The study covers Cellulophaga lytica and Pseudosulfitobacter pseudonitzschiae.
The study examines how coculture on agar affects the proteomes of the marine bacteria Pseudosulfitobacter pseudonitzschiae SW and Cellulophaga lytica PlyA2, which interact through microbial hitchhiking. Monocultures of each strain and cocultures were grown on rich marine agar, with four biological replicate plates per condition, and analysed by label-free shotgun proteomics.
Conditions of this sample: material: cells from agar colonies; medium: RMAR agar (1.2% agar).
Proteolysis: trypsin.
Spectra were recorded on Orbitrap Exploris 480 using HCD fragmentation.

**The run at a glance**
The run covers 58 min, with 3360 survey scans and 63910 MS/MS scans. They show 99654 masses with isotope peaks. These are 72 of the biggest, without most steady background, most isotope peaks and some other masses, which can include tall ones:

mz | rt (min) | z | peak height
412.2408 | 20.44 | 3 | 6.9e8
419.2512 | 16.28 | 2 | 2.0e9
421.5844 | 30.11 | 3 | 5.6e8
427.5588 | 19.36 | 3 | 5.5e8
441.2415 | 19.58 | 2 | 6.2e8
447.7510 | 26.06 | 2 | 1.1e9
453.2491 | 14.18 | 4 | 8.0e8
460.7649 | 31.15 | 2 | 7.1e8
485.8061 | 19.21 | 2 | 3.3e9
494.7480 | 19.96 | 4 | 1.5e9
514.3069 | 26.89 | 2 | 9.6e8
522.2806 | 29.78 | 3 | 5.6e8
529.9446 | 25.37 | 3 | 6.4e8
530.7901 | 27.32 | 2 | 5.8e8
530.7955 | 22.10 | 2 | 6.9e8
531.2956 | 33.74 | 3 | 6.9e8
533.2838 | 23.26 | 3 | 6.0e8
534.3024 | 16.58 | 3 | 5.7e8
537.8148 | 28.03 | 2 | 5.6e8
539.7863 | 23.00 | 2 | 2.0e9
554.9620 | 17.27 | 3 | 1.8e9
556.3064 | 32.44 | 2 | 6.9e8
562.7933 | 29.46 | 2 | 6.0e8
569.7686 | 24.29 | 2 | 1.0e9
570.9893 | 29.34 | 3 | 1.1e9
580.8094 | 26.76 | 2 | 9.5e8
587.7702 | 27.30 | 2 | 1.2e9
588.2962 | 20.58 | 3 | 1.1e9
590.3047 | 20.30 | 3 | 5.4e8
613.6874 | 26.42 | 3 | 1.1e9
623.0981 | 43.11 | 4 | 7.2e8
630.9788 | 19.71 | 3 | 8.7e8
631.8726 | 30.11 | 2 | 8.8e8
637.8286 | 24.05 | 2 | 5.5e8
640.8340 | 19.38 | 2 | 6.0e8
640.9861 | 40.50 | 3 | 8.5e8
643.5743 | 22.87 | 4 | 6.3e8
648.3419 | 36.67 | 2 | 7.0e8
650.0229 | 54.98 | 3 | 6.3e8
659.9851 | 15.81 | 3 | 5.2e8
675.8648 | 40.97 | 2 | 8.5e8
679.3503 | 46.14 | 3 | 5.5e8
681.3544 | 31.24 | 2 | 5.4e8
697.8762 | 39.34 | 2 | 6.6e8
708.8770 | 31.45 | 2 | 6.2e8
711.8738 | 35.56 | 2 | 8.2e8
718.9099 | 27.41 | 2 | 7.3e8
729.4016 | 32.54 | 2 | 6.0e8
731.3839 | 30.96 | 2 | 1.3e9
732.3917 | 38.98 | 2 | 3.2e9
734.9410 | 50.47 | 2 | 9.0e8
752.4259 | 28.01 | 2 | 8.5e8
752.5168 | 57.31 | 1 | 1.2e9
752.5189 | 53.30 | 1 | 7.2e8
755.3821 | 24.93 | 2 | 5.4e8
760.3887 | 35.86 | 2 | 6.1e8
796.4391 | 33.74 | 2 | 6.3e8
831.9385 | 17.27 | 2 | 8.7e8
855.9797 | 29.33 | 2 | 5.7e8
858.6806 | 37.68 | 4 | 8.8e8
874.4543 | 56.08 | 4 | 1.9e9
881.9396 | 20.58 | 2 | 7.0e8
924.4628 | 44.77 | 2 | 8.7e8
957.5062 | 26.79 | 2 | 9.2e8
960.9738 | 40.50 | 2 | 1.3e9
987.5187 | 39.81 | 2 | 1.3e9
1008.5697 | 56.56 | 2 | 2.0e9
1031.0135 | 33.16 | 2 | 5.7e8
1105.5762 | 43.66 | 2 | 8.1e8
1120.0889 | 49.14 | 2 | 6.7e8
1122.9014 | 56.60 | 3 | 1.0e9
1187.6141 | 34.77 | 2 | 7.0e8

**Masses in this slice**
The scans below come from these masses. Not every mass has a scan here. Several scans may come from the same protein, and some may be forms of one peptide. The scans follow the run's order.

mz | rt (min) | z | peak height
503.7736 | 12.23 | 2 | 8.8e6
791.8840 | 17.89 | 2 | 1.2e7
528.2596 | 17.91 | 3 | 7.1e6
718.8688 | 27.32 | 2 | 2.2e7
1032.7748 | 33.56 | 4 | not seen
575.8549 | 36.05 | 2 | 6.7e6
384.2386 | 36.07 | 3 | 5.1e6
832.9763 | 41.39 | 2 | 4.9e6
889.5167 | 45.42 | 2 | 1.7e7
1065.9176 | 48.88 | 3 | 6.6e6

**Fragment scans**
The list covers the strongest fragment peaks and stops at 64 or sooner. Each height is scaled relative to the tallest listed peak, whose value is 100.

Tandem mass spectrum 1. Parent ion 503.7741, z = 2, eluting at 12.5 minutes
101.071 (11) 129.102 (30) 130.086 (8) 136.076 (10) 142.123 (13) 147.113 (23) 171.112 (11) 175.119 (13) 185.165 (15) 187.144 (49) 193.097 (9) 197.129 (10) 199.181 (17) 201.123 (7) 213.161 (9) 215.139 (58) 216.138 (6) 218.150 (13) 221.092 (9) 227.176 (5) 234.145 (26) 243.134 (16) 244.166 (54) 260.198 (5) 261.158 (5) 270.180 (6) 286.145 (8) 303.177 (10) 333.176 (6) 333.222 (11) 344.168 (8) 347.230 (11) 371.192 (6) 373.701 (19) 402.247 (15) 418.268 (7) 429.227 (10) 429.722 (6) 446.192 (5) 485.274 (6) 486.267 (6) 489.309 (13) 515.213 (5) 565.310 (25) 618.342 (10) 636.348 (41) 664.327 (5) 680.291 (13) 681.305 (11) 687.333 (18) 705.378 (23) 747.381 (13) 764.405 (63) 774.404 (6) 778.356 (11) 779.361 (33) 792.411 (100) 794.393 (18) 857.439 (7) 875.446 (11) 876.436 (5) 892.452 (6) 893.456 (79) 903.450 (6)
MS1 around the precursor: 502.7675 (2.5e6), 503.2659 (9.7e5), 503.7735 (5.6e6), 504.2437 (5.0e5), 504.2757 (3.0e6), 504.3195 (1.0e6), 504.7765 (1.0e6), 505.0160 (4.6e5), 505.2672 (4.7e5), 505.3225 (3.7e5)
Leading candidate: ITSSEAASIK [secure, 99%]
Annotated peaks: y1-H2O = 129.102; y1-NH3 = 130.086; y1 = 147.113; a2 = 187.144; b2-H2O = 197.129; b2 = 215.139; y2 = 260.198; y3 = 347.230; b4-H2O = 371.192; y4 = 418.268; y5 = 489.309; y6 = 618.342; y7 = 705.378; y8-H2O = 774.404; y8 = 792.411; y9-H2O = 875.446; y9-NH3 = 876.436; y9 = 893.456
Probable second peptide in the scan: LEQAYVQR/2 at m/z 503.77, with y1 = 175.119; b2 = 243.134; y2 = 303.177; y3 = 402.247; y4 = 565.310; y5 = 636.348; y6 = 764.405

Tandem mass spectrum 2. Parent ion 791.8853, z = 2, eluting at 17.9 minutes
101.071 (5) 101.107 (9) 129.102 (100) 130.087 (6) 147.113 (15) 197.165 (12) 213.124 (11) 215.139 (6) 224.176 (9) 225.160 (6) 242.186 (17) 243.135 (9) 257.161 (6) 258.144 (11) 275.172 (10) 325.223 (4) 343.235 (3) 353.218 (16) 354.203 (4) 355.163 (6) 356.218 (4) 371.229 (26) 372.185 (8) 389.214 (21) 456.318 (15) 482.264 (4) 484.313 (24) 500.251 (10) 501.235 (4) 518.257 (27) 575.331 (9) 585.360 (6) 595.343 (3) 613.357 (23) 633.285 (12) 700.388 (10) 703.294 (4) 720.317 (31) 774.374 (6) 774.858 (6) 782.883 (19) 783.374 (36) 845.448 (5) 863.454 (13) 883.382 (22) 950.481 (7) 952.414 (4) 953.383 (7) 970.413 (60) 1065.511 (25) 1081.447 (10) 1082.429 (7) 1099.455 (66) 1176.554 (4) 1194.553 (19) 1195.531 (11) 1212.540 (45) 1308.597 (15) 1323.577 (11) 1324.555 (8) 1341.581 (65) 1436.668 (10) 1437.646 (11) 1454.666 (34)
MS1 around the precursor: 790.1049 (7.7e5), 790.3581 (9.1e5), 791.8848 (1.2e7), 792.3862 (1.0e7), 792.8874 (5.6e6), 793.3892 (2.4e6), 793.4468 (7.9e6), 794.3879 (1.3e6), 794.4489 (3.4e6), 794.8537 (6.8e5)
Leading candidate: KLEIESYSDENQK [secure, 99%]
Annotated peaks: immonium Q = 101.071; a1 = 101.107; y1-H2O = 129.102; y1-NH3 = 130.087; y1 = 147.113; internal LE-CO = 215.139; b2-H2O = 224.176; b2-NH3 = 225.160; b2 = 242.186; internal LE = 243.135; y2-H2O = 257.161; y2-NH3 = 258.144; y2 = 275.172; a3 = 343.235; b3-H2O = 353.218; b3-NH3 = 354.203; internal LEI = 356.218; b3 = 371.229; y3-NH3 = 372.185; y3 = 389.214; a4 = 456.318; b4 = 484.313; y4-H2O = 500.251; y4-NH3 = 501.235; y4 = 518.257; a5 = 585.360; b5-H2O = 595.343; b5 = 613.357; y5 = 633.285; b6 = 700.388; y6-NH3 = 703.294; y6 = 720.317; precursor-H2O++ = 782.883; precursor-NH3++ = 783.374; b7-H2O = 845.448; b7 = 863.454; y7 = 883.382; b8 = 950.481; y8-NH3 = 953.383; y8 = 970.413; b9 = 1065.511; y9-H2O = 1081.447; y9-NH3 = 1082.429; y9 = 1099.455; b10-H2O = 1176.554; b10 = 1194.553; y10 = 1212.540; b11 = 1308.597; y11-H2O = 1323.577; y11-NH3 = 1324.555; y11 = 1341.581; b12 = 1436.668; y12-NH3 = 1437.646; y12 = 1454.666

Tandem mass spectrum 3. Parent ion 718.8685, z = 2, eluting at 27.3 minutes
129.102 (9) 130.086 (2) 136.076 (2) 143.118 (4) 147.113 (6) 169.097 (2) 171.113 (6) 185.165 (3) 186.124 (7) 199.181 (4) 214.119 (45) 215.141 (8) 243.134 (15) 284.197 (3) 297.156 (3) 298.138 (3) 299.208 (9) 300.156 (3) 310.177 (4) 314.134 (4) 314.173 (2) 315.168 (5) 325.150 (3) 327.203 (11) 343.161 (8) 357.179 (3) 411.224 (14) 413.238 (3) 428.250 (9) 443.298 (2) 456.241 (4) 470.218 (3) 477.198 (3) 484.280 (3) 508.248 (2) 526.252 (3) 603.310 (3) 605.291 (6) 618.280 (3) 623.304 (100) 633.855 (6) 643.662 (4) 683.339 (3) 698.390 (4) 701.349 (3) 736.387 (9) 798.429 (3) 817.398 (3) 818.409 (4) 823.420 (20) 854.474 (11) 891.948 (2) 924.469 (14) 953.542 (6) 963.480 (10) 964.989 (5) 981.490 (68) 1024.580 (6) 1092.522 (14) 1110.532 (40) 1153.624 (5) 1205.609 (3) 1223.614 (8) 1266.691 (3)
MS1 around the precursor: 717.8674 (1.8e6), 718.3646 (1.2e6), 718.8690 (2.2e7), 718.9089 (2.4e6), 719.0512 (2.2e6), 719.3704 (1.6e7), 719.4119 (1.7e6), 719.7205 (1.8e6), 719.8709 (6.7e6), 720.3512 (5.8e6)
Leading candidate: GGVLEGTSIPDTYK [secure, 99%]
Annotated peaks: y1-H2O = 129.102; y1-NH3 = 130.086; immonium Y = 136.076; y1 = 147.113; a3 = 186.124; b3 = 214.119; internal LE-CO = 215.141; internal LE = 243.134; a4 = 299.208; internal LEG = 300.156; y2 = 310.177; internal PDT = 314.134; b4 = 327.203; y3 = 411.224; a5 = 428.250; b5 = 456.241; internal PDTY = 477.198; y4 = 526.252; y11-H2O++ = 603.310; y5-H2O = 605.291; y5 = 623.304; b8-H2O = 683.339; b8 = 701.349; y6 = 736.387; y7 = 823.420; y8 = 924.469; y9-H2O = 963.480; y9 = 981.490; y10-H2O = 1092.522; y10 = 1110.532; y11-H2O = 1205.609; y11 = 1223.614
Probable second peptide in the scan: AVLEAVGVHDVLSK/2 at m/z 718.91, with b2 = 171.113; b3 = 284.197; b4 = 413.238; b5 = 484.280; y8 = 854.474; y9 = 953.542; y10 = 1024.580; y11 = 1153.624

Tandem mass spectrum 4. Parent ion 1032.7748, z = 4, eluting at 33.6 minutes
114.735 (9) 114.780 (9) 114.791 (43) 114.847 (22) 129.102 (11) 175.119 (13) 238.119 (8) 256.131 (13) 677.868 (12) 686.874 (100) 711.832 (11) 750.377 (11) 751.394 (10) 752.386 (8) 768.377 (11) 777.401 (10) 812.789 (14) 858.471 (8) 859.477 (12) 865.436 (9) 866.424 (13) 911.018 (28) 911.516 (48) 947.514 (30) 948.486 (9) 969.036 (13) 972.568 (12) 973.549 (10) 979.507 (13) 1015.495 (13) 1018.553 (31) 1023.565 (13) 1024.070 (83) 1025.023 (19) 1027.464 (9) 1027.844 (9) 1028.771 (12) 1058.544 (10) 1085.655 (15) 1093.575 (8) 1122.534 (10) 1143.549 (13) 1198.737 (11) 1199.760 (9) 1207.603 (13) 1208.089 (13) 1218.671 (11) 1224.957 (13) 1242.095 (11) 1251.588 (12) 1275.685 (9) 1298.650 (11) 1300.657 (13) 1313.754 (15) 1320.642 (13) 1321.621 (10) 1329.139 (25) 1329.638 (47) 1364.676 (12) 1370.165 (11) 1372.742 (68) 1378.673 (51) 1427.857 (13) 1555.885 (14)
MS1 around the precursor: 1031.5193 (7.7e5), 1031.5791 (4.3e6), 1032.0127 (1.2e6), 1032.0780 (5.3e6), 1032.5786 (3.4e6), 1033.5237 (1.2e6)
Leading candidate: unknown

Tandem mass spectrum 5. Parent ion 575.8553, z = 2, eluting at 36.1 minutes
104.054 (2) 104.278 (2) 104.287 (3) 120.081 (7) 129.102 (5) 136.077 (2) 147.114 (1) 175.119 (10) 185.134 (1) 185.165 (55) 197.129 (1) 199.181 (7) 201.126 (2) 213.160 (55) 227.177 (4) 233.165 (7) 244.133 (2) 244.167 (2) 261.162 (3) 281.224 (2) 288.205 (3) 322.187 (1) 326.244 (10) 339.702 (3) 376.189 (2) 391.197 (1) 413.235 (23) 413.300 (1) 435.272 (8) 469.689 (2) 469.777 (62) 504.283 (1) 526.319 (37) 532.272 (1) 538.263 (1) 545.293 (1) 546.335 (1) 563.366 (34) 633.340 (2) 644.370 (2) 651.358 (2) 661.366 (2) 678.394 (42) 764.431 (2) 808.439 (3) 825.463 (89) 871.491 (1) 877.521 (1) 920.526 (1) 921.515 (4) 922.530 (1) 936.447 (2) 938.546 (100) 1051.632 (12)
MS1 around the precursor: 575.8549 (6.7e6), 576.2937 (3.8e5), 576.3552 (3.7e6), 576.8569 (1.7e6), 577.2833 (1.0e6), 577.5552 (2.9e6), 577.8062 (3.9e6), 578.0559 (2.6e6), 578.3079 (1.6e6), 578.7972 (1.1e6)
Leading candidate: VLLFDKFIR [secure, 99%]
Annotated peaks: immonium F = 120.081; y1 = 175.119; a2 = 185.165; internal LL-CO = 199.181; b2 = 213.160; internal LL = 227.177; internal LF-CO = 233.165; internal LF = 261.162; y2 = 288.205; b3 = 326.244; y5++ = 339.702; internal LFD = 376.189; internal FDK = 391.197; y6++ = 413.235; y3 = 435.272; y7++ = 469.777; internal LFDK = 504.283; y8++ = 526.319; internal FDKF = 538.263; y4-NH3 = 546.335; y4 = 563.366; y5-NH3 = 661.366; y5 = 678.394; y6-NH3 = 808.439; y6 = 825.463; y7-NH3 = 921.515; y7 = 938.546; y8 = 1051.632

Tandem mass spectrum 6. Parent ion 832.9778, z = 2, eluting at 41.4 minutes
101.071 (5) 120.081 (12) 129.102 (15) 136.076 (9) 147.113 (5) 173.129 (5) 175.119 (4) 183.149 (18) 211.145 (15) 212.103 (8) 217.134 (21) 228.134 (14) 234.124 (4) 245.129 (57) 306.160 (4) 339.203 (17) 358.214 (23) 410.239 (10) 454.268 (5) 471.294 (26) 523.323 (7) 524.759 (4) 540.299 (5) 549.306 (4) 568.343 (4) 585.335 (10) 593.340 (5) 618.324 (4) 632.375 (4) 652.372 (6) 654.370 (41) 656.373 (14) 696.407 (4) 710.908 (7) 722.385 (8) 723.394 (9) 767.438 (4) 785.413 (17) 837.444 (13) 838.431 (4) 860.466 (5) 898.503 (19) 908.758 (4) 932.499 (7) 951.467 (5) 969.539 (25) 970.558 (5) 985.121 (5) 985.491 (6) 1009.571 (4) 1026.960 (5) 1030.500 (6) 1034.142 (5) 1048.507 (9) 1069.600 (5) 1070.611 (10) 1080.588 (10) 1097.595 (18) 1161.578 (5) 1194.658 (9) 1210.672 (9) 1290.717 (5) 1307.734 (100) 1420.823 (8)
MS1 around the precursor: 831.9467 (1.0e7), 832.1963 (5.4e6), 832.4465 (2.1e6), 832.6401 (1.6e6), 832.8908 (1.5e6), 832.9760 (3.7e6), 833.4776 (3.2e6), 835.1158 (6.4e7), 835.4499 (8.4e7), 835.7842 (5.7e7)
Leading candidate: FPIPLQALEANPNLK [secure, 99%]
Annotated peaks: immonium Q = 101.071; immonium F = 120.081; y1-H2O = 129.102; y1 = 147.113; internal PI-CO = 183.149; internal PI = 211.145; internal NP = 212.103; a2 = 217.134; internal NL = 228.134; b2 = 245.129; internal PLQ = 339.203; b3 = 358.214; internal PLQA = 410.239; y4-NH3 = 454.268; y4 = 471.294; internal PLQAL = 523.323; y10-H2O++ = 540.299; y10++ = 549.306; b5 = 568.343; y5 = 585.335; y12++ = 654.370; y6 = 656.373; b6 = 696.407; y13++ = 710.908; b7 = 767.438; y7 = 785.413; y8 = 898.503; y9 = 969.539; b9 = 1009.571; y10 = 1097.595; b11 = 1194.658; y11 = 1210.672; y12-NH3 = 1290.717; y12 = 1307.734; y13 = 1420.823

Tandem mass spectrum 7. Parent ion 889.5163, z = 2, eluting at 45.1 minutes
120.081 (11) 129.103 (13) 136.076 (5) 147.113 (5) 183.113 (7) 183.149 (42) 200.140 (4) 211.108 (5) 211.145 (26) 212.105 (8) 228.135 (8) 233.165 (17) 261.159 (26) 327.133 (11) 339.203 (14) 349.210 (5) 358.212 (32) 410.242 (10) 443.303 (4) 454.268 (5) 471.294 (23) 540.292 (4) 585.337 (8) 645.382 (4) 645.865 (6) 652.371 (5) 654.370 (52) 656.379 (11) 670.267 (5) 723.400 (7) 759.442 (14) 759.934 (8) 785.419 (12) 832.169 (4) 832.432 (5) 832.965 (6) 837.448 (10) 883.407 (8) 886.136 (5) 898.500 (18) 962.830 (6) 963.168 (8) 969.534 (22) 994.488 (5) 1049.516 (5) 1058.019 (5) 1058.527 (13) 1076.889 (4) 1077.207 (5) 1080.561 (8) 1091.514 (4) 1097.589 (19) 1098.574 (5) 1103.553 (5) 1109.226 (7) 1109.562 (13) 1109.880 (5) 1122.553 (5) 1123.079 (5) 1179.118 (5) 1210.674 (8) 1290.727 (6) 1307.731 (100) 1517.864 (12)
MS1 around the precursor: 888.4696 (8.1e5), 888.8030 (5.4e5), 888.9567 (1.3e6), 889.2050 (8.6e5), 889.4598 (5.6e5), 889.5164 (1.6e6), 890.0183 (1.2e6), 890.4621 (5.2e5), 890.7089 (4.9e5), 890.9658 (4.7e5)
Relative to scan 6, this peptide measures about 113.08 Da heavier. Recurring here: that scan's y5, y6, y7, y8, y9, y10, y11 and y12++. Shifted by that mass: that scan's b2 to 358.212 (b3 here), b3 to 471.294 (b4 here), b11 to 1307.731 (b12 here).
Leading candidate: LFPIPLQALEANPNLK [secure, 99%]
Annotated peaks: immonium F = 120.081; y1-H2O = 129.103; y1 = 147.113; internal PI-CO = 183.149; internal NL-CO = 200.140; internal PI = 211.145; internal NP = 212.105; internal NL = 228.135; a2 = 233.165; b2 = 261.159; internal PLQ = 339.203; b3 = 358.212; internal PLQA = 410.242; a4 = 443.303; y4-NH3 = 454.268; b4 = 471.294; y10-H2O++ = 540.292; y5 = 585.337; y12-NH3++ = 645.865; y12++ = 654.370; y6 = 656.379; y14++ = 759.442; y7 = 785.419; y15++ = 832.965; y8 = 898.500; y9 = 969.534; y10-NH3 = 1080.561; y10 = 1097.589; y11 = 1210.674; b12 = 1307.731; y14 = 1517.864

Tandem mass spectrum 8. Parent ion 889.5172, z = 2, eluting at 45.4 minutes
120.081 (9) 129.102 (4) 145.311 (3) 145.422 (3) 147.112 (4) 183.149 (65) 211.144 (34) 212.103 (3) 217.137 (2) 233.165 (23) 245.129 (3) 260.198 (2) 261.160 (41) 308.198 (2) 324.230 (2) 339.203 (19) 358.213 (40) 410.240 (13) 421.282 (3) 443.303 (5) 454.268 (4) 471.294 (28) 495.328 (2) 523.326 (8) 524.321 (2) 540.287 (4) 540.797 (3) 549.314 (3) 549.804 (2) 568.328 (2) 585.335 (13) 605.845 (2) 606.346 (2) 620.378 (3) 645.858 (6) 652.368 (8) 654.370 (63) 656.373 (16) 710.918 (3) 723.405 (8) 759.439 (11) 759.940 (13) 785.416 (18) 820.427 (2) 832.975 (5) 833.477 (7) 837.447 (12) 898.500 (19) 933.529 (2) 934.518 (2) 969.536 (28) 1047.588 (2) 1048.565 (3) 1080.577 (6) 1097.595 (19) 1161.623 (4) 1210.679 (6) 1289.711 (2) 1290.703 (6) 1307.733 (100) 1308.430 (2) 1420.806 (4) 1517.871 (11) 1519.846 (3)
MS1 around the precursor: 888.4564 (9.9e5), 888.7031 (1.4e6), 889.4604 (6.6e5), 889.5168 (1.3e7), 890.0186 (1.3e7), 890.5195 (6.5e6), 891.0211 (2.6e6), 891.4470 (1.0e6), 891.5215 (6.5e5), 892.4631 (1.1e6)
The same precursor as scan 7 and at about the same time. Recurring here: that scan's y8, y9, y10, y11, y12++, y14, y14++ and y15++.
Leading candidate: LFPIPLQALEANPNLK [secure, 99%]
Annotated peaks: immonium F = 120.081; y1-H2O = 129.102; y1 = 147.112; internal PI-CO = 183.149; internal PI = 211.144; internal NP = 212.103; a2 = 233.165; internal FP = 245.129; y2 = 260.198; b2 = 261.160; internal PIP = 308.198; internal IPL = 324.230; internal PLQ = 339.203; b3 = 358.213; internal PLQA = 410.240; internal PIPL = 421.282; a4 = 443.303; y4-NH3 = 454.268; b4 = 471.294; internal PLQAL = 523.326; y5 = 585.335; y11++ = 605.845; y11++ 13C = 606.346; internal PIPLQA = 620.378; y12-NH3++ = 645.858; internal PLQALE = 652.368; y12++ = 654.370; y6 = 656.373; y13++ = 710.918; y14++ = 759.439; y14++ 13C = 759.940; y7 = 785.416; y15++ = 832.975; y15++ 13C = 833.477; y8 = 898.500; y9 = 969.536; y10-NH3 = 1080.577; y10 = 1097.595; y11 = 1210.679; b12-NH3 = 1290.703; b12 = 1307.733; y13 = 1420.806; y14 = 1517.871

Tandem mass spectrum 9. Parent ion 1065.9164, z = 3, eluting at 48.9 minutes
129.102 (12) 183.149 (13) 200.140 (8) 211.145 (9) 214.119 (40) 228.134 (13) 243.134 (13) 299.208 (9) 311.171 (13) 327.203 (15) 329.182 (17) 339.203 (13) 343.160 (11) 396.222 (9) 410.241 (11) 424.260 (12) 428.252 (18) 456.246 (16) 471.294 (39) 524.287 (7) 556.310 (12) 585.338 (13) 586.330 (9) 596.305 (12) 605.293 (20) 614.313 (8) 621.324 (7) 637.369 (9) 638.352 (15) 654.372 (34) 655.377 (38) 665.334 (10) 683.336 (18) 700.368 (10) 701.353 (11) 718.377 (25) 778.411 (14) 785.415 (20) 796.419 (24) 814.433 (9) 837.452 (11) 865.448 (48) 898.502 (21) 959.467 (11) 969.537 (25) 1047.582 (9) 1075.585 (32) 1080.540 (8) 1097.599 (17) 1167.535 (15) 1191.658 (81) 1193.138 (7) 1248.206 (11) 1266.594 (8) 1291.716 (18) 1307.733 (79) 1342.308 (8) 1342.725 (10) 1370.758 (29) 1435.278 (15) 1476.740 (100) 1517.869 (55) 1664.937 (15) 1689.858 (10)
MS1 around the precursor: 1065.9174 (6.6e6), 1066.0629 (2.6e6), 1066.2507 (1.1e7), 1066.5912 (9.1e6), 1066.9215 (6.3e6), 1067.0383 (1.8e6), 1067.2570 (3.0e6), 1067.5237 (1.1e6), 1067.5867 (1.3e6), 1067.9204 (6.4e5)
Compared with scan 8, the neutral mass is about 1417.71 Da heavier. The peaks in common include that scan's y5, y7, y8, y9, y10, y12++ and y14.
Leading candidate: GGVLEGTSIPDTYKLFPIPLQALEANPNLK [secure, 99%]
Annotated peaks: y1-H2O = 129.102; internal IP-CO = 183.149; internal IP = 211.145; b3 = 214.119; internal LE = 243.134; a4 = 299.208; b4 = 327.203; internal PLQ = 339.203; internal PLQA = 410.241; a5 = 428.252; b5 = 456.246; y4 = 471.294; y5 = 585.338; b7-H2O = 596.305; internal PDTYK = 605.293; b7 = 614.313; y12++ = 654.372; b8-H2O = 683.336; b8 = 701.353; internal PDTYKL = 718.377; y7 = 785.415; b9-H2O = 796.419; b9 = 814.433; y8 = 898.502; y9 = 969.537; y10 = 1097.599; y21++ = 1191.658; y22++ = 1248.206; y23++ = 1291.716; y12 = 1307.733; y25++ = 1370.758; y26++ = 1435.278; y14 = 1517.869; y15 = 1664.937
Probable second peptide in the scan: NITINVPIVSAAMDTVTESR/2 at m/z 1066.06, with b2 = 228.134; b3 = 329.182; b5 = 556.310; b6 = 655.377; y11 = 1167.535; y12 = 1266.594; y14 = 1476.740; y16 = 1689.858

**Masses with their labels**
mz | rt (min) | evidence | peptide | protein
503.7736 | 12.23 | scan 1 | ITSSEAASIK | Uncharacterized protein (F0RHD5)
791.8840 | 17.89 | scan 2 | KLEIESYSDENQK | Uncharacterized protein (F0RHD5)
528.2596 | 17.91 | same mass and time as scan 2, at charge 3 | KLEIESYSDENQK | Uncharacterized protein (F0RHD5)
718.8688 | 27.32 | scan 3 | GGVLEGTSIPDTYK | RagB/SusD domain-containing protein (F0RHI1)
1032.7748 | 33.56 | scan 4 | no label | -
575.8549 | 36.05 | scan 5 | VLLFDKFIR | Uncharacterized protein (F0RHD5)
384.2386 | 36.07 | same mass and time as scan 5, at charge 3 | VLLFDKFIR | Uncharacterized protein (F0RHD5)
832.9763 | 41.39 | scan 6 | FPIPLQALEANPNLK | RagB/SusD domain-containing protein (F0RHI1)
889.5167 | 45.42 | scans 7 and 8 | LFPIPLQALEANPNLK | RagB/SusD domain-containing protein (F0RHI1)
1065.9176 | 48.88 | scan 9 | GGVLEGTSIPDTYKLFPIPLQALEANPNLK | RagB/SusD domain-containing protein (F0RHI1)

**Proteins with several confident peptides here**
- Scans 1, 2 and 5: 3 peptides of Uncharacterized protein (Celly_1349, F0RHD5). These scans cover residues 122-153 of its 349 residues.
- Scans 3, 6, 7, 8 and 9: 4 peptides of RagB/SusD domain-containing protein (Celly_2430, F0RHI1). These scans cover residues 477-506 of its 511 residues.